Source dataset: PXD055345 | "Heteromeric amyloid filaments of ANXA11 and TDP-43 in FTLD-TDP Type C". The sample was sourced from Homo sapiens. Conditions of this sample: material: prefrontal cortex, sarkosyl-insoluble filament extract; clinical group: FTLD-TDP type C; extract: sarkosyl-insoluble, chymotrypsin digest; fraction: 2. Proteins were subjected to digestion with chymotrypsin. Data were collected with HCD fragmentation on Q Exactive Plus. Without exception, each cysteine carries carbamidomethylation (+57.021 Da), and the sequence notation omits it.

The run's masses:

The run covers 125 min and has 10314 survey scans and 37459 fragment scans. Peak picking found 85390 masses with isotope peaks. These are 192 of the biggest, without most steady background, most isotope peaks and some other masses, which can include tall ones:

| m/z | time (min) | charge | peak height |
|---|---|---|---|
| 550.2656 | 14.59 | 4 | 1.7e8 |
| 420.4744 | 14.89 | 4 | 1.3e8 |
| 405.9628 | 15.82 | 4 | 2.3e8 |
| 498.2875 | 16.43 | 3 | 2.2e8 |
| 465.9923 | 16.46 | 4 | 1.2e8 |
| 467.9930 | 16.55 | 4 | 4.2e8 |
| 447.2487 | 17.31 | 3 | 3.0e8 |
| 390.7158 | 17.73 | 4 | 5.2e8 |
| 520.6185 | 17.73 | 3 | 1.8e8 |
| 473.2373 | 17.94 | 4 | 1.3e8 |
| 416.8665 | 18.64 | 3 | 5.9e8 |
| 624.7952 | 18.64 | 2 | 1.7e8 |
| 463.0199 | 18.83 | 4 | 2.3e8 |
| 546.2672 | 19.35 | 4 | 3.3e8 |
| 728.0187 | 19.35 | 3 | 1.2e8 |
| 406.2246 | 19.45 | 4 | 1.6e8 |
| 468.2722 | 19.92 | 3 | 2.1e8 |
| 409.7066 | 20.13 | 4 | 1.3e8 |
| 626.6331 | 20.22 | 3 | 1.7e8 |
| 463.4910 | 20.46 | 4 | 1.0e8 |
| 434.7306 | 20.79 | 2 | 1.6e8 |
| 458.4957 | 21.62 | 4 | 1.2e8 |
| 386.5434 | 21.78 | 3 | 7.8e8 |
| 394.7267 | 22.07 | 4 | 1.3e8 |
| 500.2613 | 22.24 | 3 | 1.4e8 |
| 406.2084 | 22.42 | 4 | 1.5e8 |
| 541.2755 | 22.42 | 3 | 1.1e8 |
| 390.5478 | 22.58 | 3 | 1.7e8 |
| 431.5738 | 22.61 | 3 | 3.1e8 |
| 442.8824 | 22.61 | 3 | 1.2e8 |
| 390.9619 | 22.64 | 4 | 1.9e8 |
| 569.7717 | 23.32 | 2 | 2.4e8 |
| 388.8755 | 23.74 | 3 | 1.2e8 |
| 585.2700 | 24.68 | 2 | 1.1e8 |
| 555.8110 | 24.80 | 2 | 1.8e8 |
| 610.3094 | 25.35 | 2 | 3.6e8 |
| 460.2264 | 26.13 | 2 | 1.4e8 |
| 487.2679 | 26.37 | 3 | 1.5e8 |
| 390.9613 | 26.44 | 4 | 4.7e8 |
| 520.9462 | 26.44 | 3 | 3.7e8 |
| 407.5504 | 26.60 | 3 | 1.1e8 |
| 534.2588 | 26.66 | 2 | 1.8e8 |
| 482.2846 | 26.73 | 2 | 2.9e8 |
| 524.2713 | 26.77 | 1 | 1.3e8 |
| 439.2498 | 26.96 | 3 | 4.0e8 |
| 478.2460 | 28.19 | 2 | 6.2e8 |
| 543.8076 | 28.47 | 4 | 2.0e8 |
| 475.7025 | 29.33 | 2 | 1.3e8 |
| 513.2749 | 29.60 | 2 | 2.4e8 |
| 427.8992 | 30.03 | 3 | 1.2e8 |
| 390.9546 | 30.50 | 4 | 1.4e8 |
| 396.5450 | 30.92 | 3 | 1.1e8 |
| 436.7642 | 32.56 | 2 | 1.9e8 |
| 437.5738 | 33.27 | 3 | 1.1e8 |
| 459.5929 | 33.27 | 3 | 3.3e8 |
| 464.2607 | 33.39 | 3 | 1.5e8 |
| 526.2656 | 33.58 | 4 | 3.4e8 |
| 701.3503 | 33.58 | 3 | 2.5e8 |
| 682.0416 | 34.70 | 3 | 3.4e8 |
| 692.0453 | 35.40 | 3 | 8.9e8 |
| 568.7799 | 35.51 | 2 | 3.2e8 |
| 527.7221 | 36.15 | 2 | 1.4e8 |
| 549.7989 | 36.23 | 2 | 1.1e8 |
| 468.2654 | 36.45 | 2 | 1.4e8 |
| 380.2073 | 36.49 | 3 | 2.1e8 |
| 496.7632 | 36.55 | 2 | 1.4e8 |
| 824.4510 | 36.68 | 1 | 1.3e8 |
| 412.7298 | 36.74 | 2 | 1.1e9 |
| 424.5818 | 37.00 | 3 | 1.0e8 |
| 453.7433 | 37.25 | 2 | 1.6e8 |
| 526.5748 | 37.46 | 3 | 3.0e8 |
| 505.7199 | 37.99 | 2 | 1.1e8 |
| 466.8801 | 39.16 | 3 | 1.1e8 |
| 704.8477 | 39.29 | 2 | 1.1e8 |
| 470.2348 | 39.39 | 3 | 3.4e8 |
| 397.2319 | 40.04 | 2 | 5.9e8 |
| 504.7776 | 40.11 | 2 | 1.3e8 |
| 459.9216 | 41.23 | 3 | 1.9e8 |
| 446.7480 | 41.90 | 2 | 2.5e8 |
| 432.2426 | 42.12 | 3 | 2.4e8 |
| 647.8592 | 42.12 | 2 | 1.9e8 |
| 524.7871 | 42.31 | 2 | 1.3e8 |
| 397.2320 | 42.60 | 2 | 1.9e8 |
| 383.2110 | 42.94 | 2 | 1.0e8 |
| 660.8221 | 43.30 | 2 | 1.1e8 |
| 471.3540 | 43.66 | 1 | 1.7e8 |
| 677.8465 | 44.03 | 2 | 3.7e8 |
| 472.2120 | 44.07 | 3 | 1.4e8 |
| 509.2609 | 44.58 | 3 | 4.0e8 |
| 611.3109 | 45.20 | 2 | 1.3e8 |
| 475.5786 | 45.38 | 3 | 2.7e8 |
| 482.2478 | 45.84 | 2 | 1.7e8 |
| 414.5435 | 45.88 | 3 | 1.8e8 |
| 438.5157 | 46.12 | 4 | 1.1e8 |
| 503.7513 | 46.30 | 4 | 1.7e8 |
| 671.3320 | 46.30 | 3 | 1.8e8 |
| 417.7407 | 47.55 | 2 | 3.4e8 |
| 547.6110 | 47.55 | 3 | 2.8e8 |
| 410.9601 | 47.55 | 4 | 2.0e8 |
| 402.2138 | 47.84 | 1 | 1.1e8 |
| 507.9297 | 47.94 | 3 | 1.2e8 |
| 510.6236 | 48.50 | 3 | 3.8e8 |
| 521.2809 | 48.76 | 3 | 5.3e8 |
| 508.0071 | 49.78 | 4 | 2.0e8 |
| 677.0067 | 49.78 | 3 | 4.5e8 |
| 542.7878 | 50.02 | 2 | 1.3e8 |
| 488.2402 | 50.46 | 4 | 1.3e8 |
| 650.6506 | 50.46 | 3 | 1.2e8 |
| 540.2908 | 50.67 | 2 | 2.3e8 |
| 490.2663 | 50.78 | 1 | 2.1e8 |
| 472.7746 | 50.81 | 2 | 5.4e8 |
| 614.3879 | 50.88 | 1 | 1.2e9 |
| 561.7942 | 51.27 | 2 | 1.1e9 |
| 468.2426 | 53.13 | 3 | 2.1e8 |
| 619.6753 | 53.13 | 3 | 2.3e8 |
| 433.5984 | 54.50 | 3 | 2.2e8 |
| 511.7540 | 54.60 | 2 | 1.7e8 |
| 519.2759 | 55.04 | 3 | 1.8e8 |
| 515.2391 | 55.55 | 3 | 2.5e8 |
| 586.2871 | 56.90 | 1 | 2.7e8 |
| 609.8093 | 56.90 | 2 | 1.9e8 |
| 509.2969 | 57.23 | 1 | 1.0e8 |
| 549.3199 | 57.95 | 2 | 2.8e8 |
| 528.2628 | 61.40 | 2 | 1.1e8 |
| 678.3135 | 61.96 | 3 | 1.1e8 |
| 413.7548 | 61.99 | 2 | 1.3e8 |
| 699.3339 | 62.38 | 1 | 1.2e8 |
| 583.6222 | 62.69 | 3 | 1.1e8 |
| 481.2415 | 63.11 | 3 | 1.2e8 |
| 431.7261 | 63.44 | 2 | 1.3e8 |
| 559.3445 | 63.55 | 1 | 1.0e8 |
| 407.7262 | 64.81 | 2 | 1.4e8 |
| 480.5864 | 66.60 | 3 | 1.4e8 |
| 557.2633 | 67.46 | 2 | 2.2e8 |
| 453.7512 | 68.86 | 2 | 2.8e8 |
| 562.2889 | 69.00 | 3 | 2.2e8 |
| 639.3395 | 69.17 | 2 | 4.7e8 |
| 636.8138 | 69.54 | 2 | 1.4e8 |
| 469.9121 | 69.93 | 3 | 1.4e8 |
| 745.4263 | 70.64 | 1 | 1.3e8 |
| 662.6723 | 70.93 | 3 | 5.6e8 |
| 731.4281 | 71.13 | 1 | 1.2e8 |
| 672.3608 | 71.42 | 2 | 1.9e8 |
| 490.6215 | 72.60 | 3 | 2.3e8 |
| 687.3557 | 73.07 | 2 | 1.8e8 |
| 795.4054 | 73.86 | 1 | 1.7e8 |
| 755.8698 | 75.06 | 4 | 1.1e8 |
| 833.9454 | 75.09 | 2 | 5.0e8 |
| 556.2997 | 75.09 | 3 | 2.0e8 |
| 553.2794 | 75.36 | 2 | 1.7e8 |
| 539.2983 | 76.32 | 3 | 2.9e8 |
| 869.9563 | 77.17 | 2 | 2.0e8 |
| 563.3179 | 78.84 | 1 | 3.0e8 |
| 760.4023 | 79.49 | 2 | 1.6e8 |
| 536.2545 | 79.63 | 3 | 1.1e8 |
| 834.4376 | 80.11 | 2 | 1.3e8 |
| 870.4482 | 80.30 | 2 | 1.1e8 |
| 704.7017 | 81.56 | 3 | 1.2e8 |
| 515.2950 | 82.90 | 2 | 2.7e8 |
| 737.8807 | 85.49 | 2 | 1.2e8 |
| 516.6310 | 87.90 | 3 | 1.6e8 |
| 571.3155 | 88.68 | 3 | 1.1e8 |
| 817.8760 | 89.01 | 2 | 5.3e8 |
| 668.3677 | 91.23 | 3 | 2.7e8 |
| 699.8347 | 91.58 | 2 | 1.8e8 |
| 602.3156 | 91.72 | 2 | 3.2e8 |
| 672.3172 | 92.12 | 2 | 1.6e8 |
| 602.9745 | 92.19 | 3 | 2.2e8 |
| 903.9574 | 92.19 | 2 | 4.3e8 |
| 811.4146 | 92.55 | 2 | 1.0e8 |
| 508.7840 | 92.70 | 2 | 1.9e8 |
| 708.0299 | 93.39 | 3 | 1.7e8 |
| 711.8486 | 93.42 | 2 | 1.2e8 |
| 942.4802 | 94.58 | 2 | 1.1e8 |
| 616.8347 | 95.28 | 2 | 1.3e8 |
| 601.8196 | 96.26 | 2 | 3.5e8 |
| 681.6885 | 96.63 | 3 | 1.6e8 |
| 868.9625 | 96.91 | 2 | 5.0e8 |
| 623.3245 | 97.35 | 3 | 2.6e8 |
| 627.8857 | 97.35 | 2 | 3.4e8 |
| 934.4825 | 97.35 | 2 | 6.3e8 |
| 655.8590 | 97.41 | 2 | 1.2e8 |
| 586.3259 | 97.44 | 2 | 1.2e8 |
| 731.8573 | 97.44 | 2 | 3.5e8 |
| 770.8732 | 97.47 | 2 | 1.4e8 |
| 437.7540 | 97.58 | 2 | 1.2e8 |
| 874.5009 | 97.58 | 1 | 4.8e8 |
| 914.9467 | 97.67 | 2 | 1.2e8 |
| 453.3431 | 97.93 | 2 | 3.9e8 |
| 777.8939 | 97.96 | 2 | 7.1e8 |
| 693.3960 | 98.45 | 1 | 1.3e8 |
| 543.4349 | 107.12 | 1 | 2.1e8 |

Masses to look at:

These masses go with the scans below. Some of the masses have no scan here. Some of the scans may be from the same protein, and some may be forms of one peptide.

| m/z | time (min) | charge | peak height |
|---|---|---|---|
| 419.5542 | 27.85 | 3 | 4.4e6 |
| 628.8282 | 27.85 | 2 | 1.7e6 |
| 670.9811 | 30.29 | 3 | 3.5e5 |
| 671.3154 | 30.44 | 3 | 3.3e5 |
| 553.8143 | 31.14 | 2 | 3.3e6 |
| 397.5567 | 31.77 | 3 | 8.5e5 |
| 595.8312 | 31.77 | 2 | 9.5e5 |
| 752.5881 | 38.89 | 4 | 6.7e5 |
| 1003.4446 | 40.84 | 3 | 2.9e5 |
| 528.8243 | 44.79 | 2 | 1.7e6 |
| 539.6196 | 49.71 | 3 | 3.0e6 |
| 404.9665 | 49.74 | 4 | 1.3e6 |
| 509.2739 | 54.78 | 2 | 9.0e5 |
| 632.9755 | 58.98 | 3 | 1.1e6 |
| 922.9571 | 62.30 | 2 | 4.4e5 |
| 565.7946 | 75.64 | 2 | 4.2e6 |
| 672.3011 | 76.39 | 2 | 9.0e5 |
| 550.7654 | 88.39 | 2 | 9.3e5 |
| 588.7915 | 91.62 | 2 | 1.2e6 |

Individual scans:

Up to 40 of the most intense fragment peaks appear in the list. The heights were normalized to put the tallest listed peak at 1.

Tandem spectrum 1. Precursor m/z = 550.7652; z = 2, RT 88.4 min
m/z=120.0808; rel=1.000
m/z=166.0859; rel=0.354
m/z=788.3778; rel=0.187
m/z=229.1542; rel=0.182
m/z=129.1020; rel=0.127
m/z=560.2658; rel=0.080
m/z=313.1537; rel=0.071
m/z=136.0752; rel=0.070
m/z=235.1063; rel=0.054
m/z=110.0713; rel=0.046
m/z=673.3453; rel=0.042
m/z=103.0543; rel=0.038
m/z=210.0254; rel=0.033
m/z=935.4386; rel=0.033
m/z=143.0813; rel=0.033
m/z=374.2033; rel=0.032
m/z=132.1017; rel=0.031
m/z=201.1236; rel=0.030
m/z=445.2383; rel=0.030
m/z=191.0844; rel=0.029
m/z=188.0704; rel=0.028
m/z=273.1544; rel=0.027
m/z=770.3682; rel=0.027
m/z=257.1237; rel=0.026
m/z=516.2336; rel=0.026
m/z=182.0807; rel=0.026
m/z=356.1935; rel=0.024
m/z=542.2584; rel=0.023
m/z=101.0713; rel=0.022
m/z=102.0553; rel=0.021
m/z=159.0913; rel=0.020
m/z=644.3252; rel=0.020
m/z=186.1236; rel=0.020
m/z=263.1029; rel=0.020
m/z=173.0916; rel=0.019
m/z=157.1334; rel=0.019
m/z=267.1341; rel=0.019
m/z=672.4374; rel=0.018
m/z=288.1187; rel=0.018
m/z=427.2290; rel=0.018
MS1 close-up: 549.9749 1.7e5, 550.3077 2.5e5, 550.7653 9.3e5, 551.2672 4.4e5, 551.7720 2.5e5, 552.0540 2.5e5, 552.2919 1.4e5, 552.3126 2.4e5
Ions assigned: 166.0859: y1 +F, 313.1537: y2 +F, 273.1544: b3 +SGK, 374.2033: b4 +T, 445.2383: b5 +A, 560.2658: b6 +D, 673.3453: b7 +L, 788.3778: b8 +D, 935.4386: b9 +F, 356.1935: b4-H2O, 427.2290: b5-H2O, 770.3682: b8-H2O, 542.2584: precursor-NH3++, 173.0916: int. TA, 186.1236: int. GK, 235.1063: int. DF-CO, 263.1029: int. DF, 288.1187: int. TAD, 120.0808: immonium F
Assignment: SGKTADLDFF (0.99)
Source protein: Microtubule-associated protein 1A (MAP1A, P78559)

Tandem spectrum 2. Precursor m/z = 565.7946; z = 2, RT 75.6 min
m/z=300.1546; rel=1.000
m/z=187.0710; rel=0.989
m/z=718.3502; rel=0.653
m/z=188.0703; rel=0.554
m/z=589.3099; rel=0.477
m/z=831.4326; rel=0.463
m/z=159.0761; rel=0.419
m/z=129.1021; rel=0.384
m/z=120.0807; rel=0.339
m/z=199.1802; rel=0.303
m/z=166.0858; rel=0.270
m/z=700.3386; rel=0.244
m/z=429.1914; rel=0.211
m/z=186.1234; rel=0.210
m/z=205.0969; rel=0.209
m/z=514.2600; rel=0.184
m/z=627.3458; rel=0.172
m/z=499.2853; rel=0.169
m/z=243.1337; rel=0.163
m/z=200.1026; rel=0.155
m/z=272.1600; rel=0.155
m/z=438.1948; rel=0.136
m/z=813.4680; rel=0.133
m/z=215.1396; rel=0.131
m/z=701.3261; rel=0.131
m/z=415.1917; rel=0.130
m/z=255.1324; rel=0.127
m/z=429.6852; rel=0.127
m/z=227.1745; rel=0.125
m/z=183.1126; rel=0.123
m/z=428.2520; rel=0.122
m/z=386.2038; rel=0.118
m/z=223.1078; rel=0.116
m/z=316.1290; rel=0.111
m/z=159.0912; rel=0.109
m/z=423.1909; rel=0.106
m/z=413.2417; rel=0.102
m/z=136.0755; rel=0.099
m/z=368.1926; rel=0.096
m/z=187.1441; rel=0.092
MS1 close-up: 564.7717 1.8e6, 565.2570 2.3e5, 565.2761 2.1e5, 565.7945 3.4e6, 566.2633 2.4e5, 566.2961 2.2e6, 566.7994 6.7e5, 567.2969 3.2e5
Ions assigned: 205.0969: y1 +W, 589.3099: y5, 718.3502: y6 +E, 831.4326: y7 +L, 187.0710: b2 +DA, 300.1546: b3 +L, 413.2417: b4 +L, 316.1290: y2-NH3, 700.3386: y6-H2O, 701.3261: y6-NH3, 159.0761: a2, 272.1600: a3, 186.1234: int. GK, 199.1802: int. LL-CO, 200.1026: int. AQ, 215.1396: int. LE-CO, 227.1745: int. LL, 243.1337: int. LE, 386.2038: int. EGKA, 428.2520: int. LEGK, 159.0912: immonium W
Assignment: DALLEGKAQW (0.99)
Source protein: Microtubule-associated protein 1A (MAP1A, P78559) (or a close relative)

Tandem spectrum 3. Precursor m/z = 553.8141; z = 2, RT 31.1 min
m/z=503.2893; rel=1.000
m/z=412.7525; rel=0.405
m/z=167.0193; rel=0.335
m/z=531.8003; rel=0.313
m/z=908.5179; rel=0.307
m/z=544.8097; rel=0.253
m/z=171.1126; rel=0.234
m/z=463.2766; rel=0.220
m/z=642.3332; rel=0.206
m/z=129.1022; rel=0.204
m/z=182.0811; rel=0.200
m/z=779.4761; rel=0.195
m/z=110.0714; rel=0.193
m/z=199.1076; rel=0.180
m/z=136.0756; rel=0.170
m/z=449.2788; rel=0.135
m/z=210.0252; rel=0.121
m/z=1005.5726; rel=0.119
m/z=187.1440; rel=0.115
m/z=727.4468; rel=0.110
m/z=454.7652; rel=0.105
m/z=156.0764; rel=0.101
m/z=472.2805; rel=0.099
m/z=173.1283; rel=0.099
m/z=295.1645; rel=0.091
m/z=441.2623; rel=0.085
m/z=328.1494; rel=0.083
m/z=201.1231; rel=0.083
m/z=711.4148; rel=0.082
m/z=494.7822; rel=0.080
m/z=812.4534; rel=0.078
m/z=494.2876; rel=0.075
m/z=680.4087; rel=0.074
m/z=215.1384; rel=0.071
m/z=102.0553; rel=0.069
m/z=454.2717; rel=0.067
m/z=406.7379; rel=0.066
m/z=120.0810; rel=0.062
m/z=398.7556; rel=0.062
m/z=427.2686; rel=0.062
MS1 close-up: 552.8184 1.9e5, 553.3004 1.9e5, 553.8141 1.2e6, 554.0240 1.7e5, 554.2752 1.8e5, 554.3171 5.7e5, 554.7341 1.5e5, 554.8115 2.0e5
Ions assigned: 182.0811: y1 +Y, 295.1645: y2 +L, 680.4087: y5 +RKT, 779.4761: y6 +V, 908.5179: y7 +E, 454.7652: y7++, 1005.5726: y8 +P, 503.2893: y8++, 199.1076: b2 +TP, 328.1494: b3 +E, 711.4148: b6 +VRK, 406.7379: b7++ +T, 463.2766: b8++ +L, 494.2876: y8-H2O++, 454.2717: b8-H2O++, 171.1126: a2, 544.8097: precursor-H2O++, 187.1440: int. TL-CO, 215.1384: int. TL, 102.0553: immonium E, 136.0756: immonium Y
Assignment: TPEVRKTLY (0.99)
Source protein: Microtubule-associated protein 1A (MAP1A, P78559)

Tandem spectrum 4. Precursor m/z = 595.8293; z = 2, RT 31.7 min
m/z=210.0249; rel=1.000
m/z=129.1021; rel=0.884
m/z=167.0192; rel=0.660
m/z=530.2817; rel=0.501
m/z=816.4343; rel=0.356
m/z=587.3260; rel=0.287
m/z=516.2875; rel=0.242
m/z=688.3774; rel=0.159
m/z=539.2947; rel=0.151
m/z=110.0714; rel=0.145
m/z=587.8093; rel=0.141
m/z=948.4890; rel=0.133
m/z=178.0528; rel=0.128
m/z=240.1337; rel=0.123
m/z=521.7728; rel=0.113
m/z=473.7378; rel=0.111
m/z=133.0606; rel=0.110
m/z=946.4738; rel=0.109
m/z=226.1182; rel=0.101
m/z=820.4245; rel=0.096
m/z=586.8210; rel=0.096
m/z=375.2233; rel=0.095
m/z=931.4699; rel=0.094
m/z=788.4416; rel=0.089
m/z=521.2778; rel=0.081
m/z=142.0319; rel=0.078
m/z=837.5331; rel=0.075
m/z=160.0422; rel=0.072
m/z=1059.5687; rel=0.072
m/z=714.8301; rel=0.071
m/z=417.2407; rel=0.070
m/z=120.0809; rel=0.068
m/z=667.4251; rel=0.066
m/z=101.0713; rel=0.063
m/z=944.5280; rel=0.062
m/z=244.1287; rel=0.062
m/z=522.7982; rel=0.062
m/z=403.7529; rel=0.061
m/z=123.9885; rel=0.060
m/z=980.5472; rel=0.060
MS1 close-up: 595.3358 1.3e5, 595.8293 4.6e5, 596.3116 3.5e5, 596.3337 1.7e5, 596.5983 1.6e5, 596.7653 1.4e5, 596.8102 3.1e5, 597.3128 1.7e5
Ions assigned: 375.2233: y3 +KDL, 516.2875: b4, 587.3260: b5 +A, 688.3774: b6 +T, 816.4343: b7 +Q, 944.5280: b8 +K, 530.2817: b9++ +D, 521.2778: b9-H2O++, 521.7728: b9-NH3++, 788.4416: a7, 586.8210: precursor-H2O++, 101.0713: immonium Q
Assignment: RYPVATQKDL (0.99)
Source protein: Microtubule-associated protein 1A (MAP1A, P78559)

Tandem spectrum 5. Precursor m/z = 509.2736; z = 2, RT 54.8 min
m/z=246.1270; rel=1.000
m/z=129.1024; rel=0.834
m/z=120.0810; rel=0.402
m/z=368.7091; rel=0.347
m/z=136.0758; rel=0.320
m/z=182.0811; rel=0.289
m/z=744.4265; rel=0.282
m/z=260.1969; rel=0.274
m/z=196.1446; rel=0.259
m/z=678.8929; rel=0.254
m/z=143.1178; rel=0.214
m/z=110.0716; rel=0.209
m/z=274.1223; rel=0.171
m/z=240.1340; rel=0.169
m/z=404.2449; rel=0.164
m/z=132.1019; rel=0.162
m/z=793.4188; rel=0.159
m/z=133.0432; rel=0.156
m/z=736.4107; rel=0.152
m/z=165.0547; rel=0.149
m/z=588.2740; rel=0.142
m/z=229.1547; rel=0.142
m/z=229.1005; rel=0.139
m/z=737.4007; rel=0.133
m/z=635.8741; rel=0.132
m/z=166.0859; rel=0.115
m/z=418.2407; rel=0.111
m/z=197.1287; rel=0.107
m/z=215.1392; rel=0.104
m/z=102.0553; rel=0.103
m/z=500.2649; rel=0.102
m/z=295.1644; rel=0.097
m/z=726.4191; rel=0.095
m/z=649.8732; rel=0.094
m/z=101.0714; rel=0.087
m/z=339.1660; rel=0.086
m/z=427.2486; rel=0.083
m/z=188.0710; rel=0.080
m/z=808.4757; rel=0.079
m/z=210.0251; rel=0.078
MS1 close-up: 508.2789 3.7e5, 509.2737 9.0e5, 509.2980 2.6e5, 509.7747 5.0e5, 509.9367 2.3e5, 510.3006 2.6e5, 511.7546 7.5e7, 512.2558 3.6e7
Ions assigned: 132.1019: y1 +L, 260.1969: y2 +K, 744.4265: y6, 274.1223: b2 +CI, 726.4191: y6-H2O, 133.0432: a1, 246.1270: a2, 500.2649: precursor-H2O++, 101.0714: immonium Q, 102.0553: immonium E
Assignment: CIENLQKL (0.90)
Source protein: Acetyl-CoA carboxylase 1 (ACACA, Q13085)

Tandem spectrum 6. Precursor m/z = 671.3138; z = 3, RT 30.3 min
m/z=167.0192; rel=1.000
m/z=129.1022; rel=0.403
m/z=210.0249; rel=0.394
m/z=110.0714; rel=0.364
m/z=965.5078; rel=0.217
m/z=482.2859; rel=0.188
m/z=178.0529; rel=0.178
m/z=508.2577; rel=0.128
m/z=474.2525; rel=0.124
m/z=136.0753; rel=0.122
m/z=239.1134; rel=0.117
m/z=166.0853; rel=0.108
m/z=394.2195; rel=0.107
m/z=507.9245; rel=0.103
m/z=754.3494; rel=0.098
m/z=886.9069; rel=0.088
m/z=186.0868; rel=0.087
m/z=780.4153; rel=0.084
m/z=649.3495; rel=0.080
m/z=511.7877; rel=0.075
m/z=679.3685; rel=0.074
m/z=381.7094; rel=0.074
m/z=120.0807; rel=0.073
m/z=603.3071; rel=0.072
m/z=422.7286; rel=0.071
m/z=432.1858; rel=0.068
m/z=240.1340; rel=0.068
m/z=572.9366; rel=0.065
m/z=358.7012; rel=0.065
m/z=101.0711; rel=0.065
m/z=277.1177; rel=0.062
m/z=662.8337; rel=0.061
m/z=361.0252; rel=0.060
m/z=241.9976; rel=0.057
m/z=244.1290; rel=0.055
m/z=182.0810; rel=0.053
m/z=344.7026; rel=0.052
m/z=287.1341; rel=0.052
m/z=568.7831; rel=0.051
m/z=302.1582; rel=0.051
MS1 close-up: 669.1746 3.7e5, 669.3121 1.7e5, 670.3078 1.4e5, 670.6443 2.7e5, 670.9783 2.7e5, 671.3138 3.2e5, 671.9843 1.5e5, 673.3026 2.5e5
Ions assigned: 166.0853: y1 +F, 432.1858: y3 +HE, 239.1134: b2 +TH, 603.3071: b5 +ARH, 302.1582: b5++, 358.7012: b6++ +L, 394.2195: b7++ +A, 422.7286: b8++ +G, 568.7831: b10++ +YE, 754.3494: b13++ +QQD, 277.1177: y2-H2O, 101.0711: immonium Q, 110.0714: immonium H, 120.0807: immonium F, 136.0753: immonium Y
Assignment: THARHLAGYEQQDAHEF as its M+2 isotope (0.99)
Source protein: Ubiquitin carboxyl-terminal hydrolase 22 (USP22, Q9UPT9)

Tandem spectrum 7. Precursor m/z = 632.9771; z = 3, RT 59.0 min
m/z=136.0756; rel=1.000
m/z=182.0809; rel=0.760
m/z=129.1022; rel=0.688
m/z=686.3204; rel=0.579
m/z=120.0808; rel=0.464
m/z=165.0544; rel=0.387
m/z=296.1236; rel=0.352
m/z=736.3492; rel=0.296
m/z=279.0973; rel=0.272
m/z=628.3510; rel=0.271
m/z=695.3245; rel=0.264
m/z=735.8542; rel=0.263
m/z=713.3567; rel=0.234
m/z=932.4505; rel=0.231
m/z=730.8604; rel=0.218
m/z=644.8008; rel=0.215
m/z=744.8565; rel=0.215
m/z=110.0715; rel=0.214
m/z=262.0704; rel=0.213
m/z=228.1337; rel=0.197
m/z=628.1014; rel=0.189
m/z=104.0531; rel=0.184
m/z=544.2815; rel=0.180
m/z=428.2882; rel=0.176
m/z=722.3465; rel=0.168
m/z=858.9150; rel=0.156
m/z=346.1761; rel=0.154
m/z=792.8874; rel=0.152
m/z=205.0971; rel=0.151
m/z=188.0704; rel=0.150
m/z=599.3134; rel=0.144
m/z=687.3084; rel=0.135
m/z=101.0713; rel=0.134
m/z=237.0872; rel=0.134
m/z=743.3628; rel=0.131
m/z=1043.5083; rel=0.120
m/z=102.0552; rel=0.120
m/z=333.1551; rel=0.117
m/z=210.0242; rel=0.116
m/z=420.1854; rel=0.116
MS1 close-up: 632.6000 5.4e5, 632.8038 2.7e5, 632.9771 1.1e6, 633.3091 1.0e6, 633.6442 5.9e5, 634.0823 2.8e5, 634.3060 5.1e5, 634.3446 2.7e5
Ions assigned: 182.0809: y1 +Y, 296.1236: y2 +N, 599.3134: b5, 713.3567: b6 +N, 1043.5083: b9 +KSD, 644.8008: b11++ +MN, 695.3245: b12++ +T, 744.8565: b13++ +V, 279.0973: y2-NH3, 686.3204: b12-H2O++, 735.8542: b13-H2O++, 736.3492: b13-NH3++, 792.8874: b14-NH3++, 228.1337: int. LN, 102.0552: immonium E, 104.0531: immonium M, 136.0756: immonium Y
Assignment: ALREENKSDMNTVLNY (0.99)
Source protein: Acetyl-CoA carboxylase 1 (ACACA, Q13085)

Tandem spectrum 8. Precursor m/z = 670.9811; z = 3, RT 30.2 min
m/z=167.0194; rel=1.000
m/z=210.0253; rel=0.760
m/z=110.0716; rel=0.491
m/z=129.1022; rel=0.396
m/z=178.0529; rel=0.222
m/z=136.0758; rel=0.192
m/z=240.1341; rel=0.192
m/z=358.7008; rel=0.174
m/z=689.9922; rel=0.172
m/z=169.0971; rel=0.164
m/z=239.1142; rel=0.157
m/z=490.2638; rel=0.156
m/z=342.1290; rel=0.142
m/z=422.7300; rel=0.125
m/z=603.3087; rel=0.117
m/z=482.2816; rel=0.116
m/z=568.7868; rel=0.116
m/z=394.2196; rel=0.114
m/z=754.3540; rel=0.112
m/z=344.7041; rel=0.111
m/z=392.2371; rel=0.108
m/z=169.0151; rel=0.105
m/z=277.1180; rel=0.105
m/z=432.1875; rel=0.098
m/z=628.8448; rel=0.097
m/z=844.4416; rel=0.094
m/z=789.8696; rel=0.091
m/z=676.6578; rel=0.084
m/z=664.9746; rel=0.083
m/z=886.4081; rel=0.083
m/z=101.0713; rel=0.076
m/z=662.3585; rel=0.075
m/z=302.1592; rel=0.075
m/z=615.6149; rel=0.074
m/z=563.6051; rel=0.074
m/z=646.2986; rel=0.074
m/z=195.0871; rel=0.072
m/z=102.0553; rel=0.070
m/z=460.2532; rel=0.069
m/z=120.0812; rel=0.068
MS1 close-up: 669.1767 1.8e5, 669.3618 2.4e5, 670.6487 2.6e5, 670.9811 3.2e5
Ions assigned: 432.1875: y3 +HEF, 886.4081: y15++, 239.1142: b2 +TH, 603.3087: b5 +ARH, 302.1592: b5++, 358.7008: b6++ +L, 394.2196: b7++ +A, 422.7300: b8++ +G, 568.7868: b10++ +YE, 754.3540: b13++ +QQD, 789.8696: b14++ +A, 277.1180: y2-H2O, 664.9746: precursor-NH3+++, 101.0713: immonium Q, 102.0553: immonium E, 110.0716: immonium H, 120.0812: immonium F, 136.0758: immonium Y
Assignment: THARHLAGYEQQDAHEF as its M+1 isotope (0.99)
Source protein: Ubiquitin carboxyl-terminal hydrolase 22 (USP22, Q9UPT9)

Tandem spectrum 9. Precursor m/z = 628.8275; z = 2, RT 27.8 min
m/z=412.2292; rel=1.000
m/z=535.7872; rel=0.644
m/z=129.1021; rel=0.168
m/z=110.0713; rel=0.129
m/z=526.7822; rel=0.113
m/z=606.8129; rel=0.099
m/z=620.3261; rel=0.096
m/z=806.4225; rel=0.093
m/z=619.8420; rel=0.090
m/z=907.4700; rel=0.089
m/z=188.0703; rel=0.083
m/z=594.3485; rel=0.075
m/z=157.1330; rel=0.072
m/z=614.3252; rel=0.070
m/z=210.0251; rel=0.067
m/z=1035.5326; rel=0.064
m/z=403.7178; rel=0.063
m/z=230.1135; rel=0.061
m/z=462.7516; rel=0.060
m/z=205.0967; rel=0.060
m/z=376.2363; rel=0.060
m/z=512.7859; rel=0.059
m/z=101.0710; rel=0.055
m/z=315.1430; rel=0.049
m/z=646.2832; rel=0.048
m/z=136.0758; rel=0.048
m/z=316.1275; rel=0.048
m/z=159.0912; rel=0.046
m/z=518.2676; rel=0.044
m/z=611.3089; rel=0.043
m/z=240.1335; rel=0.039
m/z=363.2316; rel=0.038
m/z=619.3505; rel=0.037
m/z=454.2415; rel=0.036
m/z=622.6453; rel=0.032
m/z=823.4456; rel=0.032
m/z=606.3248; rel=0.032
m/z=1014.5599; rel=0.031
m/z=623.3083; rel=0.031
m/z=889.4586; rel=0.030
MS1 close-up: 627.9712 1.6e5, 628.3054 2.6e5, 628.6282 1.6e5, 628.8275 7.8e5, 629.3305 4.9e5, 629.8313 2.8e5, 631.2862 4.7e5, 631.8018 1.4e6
Ions assigned: 205.0967: y1 +W, 646.2832: y5, 823.4456: b7, 412.2292: b7++, 462.7516: b8++ +T, 526.7822: b9++ +Q, 315.1430: y2-H2O, 316.1275: y2-NH3, 594.3485: b5-NH3, 806.4225: b7-NH3, 403.7178: b7-NH3++, 907.4700: b8-NH3, 454.2415: b8-NH3++, 1035.5326: b9-NH3, 518.2676: b9-NH3++, 157.1330: a2, 230.1135: int. TQ, 101.0710: immonium Q, 159.0912: immonium W
Assignment: AIRRNPDTQW (0.90)
Source protein: Large ribosomal subunit protein eL15 (RPL15, P61313)

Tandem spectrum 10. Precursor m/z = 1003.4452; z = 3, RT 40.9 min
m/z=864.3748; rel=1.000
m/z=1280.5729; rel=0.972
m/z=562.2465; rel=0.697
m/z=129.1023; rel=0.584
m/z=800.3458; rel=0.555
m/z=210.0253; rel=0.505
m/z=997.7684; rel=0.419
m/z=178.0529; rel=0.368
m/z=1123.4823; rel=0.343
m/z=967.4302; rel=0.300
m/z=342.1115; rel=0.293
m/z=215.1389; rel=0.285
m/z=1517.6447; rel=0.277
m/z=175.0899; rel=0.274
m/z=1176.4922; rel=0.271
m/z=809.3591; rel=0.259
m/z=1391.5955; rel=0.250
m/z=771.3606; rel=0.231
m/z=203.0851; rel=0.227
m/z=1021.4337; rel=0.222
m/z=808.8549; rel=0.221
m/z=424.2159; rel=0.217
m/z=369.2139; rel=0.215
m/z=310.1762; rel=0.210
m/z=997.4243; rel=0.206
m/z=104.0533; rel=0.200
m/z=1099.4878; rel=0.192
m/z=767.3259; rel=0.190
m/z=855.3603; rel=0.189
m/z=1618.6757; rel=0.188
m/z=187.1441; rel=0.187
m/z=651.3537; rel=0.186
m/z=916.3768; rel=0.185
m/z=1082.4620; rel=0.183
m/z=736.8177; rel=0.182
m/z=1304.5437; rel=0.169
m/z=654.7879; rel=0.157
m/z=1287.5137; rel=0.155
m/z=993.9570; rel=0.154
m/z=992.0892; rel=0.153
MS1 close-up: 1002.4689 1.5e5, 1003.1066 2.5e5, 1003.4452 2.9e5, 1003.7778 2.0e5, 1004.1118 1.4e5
Ions assigned: 310.1762: y2 +KY, 424.2159: y3 +N, 767.3259: y6 +NND, 967.4302: y8 +SL, 1082.4620: y9 +D, 1280.5729: y11 +PT, 203.0851: b2 +MA, 1123.4823: b10, 562.2465: b10++, 654.7879: b12++ +GQ, 800.3458: b14++ +YQ, 864.3748: b15++ +Q, 1391.5955: y12-NH3, 855.3603: b15-H2O++, 175.0899: a2, 997.4243: precursor-NH3+++, 104.0533: immonium M
Assignment: MASSKESRMN[+0.9840]GQYQQPTDSLNNDNKY as its M+1 isotope (0.90)
Source protein: Ubiquitin carboxyl-terminal hydrolase 22 (USP22, Q9UPT9)

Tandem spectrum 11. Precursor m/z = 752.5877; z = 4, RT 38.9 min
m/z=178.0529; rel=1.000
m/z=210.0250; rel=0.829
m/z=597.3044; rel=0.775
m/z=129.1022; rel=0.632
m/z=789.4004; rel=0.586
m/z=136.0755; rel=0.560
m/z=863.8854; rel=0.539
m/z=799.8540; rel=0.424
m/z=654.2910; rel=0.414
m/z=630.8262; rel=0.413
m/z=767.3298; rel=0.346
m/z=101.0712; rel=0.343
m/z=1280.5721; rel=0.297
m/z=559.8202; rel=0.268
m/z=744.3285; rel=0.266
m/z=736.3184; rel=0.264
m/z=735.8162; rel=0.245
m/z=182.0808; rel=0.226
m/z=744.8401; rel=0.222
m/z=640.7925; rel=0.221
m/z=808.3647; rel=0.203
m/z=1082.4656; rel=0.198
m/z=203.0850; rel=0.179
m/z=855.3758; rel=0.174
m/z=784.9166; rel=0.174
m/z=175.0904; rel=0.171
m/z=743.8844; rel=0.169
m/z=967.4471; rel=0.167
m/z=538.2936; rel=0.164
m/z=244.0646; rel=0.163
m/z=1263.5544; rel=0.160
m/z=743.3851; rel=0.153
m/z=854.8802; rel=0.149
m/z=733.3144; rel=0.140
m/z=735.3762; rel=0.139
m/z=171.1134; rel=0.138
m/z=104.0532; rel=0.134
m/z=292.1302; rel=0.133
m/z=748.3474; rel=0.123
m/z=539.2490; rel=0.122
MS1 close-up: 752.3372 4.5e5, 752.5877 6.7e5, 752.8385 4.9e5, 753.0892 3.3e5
Ions assigned: 182.0808: y1 +Y, 539.2490: y4 +DNK, 767.3298: y6 +NN, 967.4471: y8 +SL, 1082.4656: y9 +D, 1280.5721: y11 +PT, 640.7925: y11++, 203.0850: b2 +MA, 654.2910: b12++, 735.8162: b13++ +Y, 799.8540: b14++ +Q, 863.8854: b15++ +Q, 1263.5544: y11-NH3, 854.8802: b15-H2O++, 855.3758: b15-NH3++, 175.0904: a2, 101.0712: immonium Q, 104.0532: immonium M, 136.0755: immonium Y, 736.3184: b13++ 13C
Assignment: MASSKESRMNGQYQQPTDSLNNDNKY as its M+1 isotope (0.90)
Source protein: Ubiquitin carboxyl-terminal hydrolase 22 (USP22, Q9UPT9)

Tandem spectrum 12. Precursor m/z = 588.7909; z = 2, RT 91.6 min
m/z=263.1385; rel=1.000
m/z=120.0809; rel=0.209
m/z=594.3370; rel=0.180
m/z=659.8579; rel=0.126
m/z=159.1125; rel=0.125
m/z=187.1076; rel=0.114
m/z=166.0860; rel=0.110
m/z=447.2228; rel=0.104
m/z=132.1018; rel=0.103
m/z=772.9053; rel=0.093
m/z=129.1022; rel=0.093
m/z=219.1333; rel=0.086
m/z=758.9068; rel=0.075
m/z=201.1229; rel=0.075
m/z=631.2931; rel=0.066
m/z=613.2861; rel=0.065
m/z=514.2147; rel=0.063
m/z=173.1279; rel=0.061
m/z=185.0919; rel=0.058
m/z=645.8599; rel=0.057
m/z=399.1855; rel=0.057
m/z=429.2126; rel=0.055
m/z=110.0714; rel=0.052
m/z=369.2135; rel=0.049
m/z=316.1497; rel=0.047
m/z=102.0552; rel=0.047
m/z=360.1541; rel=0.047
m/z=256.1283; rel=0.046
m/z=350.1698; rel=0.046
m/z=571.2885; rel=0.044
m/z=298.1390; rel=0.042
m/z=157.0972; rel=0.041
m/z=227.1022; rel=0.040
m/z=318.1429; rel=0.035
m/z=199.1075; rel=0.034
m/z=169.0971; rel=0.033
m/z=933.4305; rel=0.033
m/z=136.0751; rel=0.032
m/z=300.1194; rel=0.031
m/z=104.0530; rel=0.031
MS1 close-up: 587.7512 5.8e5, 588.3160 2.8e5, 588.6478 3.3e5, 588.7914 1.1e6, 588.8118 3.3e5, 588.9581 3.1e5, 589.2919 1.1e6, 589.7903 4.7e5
Ions assigned: 166.0860: y1 +F, 263.1385: y2 +P, 350.1698: y3 +S, 447.2228: y4 +P, 187.1076: b2 +VS, 316.1497: b3 +E, 631.2931: b6 +TVD, 429.2126: y4-H2O, 169.0971: b2-H2O, 298.1390: b3-H2O, 399.1855: b4-H2O, 613.2861: b6-H2O, 159.1125: a2, 157.0972: int. PS-CO, 173.1279: int. TV-CO, 185.0919: int. PS, 201.1229: int. TV, 102.0552: immonium E, 120.0809: immonium F
Assignment: VSETVDVPSPF (0.99)
Source protein: Microtubule-associated protein 1A (MAP1A, P78559)

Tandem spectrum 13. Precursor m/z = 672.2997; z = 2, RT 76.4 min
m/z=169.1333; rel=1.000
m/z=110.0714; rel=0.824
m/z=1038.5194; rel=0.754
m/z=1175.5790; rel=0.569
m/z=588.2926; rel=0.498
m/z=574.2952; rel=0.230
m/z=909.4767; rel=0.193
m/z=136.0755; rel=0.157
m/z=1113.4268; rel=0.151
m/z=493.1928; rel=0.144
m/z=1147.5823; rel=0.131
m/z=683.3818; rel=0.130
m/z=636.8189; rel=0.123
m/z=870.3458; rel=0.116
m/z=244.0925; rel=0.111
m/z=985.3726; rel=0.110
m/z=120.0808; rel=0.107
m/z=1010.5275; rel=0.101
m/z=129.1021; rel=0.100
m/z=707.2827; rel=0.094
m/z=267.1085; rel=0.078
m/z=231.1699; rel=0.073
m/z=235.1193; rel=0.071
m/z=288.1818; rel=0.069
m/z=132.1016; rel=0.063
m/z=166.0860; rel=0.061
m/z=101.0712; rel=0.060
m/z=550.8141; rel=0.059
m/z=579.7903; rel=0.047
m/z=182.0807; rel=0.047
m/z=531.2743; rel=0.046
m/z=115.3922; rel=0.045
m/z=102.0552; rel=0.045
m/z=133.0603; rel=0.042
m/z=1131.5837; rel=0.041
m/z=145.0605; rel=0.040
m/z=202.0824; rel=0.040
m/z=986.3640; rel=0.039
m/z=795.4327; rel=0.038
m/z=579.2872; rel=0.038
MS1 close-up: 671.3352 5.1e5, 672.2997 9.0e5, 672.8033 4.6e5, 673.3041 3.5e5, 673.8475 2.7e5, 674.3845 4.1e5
Ions assigned: 132.1016: y1 +L, 231.1699: y2 +V, 145.0605: b2 +SG, 202.0824: b3 +G, 707.2827: b7, 870.3458: b8 +Y, 985.3726: b9 +D, 493.1928: b9++, 1113.4268: b10 +Q, 101.0712: immonium Q, 136.0755: immonium Y
Assignment: SGGMKDMYDQVL (0.90)
Source protein: Acetyl-CoA carboxylase 1 (ACACA, Q13085) (or a close relative)

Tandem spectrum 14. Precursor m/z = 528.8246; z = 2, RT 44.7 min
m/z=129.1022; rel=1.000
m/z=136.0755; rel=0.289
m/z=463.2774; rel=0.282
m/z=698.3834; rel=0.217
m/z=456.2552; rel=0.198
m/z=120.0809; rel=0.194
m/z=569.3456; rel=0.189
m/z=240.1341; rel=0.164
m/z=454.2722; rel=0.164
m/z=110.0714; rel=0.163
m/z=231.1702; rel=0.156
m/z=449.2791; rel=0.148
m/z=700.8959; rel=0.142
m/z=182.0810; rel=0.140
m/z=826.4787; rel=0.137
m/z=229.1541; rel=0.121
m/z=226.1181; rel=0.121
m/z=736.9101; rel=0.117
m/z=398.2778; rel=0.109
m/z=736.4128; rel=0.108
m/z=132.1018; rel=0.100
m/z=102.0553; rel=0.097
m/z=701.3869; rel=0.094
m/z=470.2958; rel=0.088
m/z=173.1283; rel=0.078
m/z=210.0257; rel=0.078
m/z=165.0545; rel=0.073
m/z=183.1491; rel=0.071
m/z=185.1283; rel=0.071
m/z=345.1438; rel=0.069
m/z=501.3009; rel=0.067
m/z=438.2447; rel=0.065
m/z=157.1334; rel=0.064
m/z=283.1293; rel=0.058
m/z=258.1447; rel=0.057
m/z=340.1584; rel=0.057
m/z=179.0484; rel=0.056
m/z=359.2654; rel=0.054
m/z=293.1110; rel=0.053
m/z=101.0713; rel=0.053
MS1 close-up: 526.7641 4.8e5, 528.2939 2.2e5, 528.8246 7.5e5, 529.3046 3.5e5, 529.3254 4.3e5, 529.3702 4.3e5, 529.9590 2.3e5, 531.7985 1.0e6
Ions assigned: 132.1018: y1 +L, 231.1702: y2 +V, 359.2654: y3 +K, 456.2552: b5, 569.3456: b6 +I, 698.3834: b7 +E, 826.4787: b8 +K, 463.2774: b9++ +V, 470.2958: y4-H2O, 340.1584: b4-NH3, 438.2447: b5-H2O, 454.2722: b9-H2O++, 102.0553: immonium E
Assignment: GGNKVIEKVL (0.99)
Source protein: Acetyl-CoA carboxylase 1 (ACACA, Q13085)

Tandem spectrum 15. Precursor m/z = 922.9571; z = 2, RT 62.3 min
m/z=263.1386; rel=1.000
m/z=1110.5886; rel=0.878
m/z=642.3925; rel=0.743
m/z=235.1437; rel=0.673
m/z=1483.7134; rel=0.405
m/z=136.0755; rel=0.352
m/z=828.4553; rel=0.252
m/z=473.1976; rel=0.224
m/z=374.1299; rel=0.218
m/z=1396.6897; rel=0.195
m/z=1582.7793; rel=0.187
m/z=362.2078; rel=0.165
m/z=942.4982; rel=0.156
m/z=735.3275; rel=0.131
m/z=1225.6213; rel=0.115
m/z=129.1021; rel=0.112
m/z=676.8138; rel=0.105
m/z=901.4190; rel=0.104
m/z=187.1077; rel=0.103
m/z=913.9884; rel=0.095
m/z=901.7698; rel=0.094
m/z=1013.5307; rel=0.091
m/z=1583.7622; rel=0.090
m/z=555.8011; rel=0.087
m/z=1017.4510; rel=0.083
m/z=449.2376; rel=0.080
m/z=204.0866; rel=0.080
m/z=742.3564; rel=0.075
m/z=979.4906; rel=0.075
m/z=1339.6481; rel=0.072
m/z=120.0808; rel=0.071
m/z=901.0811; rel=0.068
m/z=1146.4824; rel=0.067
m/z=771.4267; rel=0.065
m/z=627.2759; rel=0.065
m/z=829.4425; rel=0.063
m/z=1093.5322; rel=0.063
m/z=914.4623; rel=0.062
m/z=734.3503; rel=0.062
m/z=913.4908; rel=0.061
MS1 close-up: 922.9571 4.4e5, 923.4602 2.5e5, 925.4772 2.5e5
Ions assigned: 642.3925: y6, 771.4267: y7 +E, 828.4553: y8 +G, 942.4982: y9 +N, 1013.5307: y10 +A, 1110.5886: y11 +P, 555.8011: y11++, 1225.6213: y12 +D, 1339.6481: y13 +N, 1396.6897: y14 +G, 1483.7134: y15 +S, 742.3564: y15++, 1582.7793: y16 +V, 263.1386: b2 +YV, 362.2078: b3 +V, 449.2376: b4 +S, 735.3275: b7 +GND, 1017.4510: b10 +PAN, 235.1437: a2, 187.1077: int. VS, 374.1299: int. SGND, 136.0755: immonium Y
Assignment: YVVSGNDPANGEPSRAVL (0.99)
Source protein: Microtubule-associated protein 1A (MAP1A, P78559)

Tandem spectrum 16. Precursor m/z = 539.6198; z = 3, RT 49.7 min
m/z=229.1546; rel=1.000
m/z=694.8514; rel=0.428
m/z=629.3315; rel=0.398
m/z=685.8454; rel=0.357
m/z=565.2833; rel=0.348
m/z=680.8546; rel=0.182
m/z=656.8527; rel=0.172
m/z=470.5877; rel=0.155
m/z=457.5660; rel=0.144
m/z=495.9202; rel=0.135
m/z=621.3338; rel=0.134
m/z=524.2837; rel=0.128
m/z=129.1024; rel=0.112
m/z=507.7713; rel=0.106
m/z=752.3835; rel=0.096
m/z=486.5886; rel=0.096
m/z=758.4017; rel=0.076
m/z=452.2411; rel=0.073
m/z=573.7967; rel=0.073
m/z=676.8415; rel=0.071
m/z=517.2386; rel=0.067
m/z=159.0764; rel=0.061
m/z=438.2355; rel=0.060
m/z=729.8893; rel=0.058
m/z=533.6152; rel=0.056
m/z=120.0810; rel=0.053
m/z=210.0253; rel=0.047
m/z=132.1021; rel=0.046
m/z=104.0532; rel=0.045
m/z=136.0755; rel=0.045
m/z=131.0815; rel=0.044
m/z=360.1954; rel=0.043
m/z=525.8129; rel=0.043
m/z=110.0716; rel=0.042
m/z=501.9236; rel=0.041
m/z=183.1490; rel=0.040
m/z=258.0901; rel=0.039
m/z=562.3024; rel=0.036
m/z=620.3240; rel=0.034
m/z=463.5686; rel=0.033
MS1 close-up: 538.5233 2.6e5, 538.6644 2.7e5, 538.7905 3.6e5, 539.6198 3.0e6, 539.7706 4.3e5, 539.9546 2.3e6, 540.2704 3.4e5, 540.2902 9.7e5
Ions assigned: 132.1021: y1 +L, 229.1546: y2 +P, 360.1954: y3 +M, 729.8893: y12++, 758.4017: y13++ +G, 159.0764: b2 +TG, 507.7713: b9++, 565.2833: b10++ +D, 629.3315: b11++ +K, 694.8514: b12++ +M, 620.3240: b11-H2O++, 685.8454: b12-H2O++, 131.0815: a2, 533.6152: precursor-H2O+++, 104.0532: immonium M
Assignment: TGSEIRVRDDKMPL (0.99)
Source protein: Mitochondrial-processing peptidase subunit beta (PMPCB, O75439)

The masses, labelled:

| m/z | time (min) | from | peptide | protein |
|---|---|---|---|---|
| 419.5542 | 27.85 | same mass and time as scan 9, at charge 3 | AIRRNPDTQW | RPL15 |
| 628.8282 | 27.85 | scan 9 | AIRRNPDTQW | RPL15 |
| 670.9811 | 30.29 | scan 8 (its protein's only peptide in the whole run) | THARHLAGYEQQDAHEF as its M+1 isotope | USP22 (rests on one peptide) |
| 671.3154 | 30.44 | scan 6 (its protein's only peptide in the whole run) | THARHLAGYEQQDAHEF as its M+2 isotope | USP22 (rests on one peptide) |
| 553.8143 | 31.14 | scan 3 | TPEVRKTLY | MAP1A |
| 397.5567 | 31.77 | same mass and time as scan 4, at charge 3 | RYPVATQKDL | MAP1A |
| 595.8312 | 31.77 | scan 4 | RYPVATQKDL | MAP1A |
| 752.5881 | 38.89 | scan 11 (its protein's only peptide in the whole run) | MASSKESRMNGQYQQPTDSLNNDNKY as its M+1 isotope | USP22 (rests on one peptide) |
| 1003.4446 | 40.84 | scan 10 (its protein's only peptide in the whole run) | MASSKESRMN[+0.9840]GQYQQPTDSLNNDNKY as its M+1 isotope | USP22 (rests on one peptide) |
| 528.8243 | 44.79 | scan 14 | GGNKVIEKVL | ACACA |
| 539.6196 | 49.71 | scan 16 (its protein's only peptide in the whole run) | TGSEIRVRDDKMPL | PMPCB (rests on one peptide) |
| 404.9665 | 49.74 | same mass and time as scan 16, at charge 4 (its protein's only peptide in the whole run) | TGSEIRVRDDKMPL | PMPCB (rests on one peptide) |
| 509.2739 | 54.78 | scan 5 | CIENLQKL | ACACA |
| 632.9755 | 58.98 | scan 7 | ALREENKSDMNTVLNY | ACACA |
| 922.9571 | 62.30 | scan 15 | YVVSGNDPANGEPSRAVL | MAP1A |
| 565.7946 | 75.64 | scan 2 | DALLEGKAQW | MAP1A (or a close relative) |
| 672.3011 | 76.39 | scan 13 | SGGMKDMYDQVL | ACACA (or a close relative) |
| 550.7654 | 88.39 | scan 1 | SGKTADLDFF | MAP1A |
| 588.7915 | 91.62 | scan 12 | VSETVDVPSPF | MAP1A |

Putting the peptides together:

- Scans 1, 2, 3, 4, 12 and 15: 6 peptides of Microtubule-associated protein 1A (MAP1A, P78559). These scans cover residues 11-21, 290-299, 468-476, 2703-2712 and 2720-2747 of its 2803 residues. 1 of the peptides could also come from a close relative.
- Scans 5, 7, 13 and 14: 4 peptides of Acetyl-CoA carboxylase 1 (ACACA, Q13085). These scans cover residues 113-122, 1012-1027, 1116-1123 and 2050-2061 of its 2346 residues. 1 of the peptides could also come from a close relative.
- Scans 6, 8, 10 and 11: 2 peptides of Ubiquitin carboxyl-terminal hydrolase 22 (USP22, Q9UPT9). These scans cover residues 250-266 and 438-463 of its 525 residues.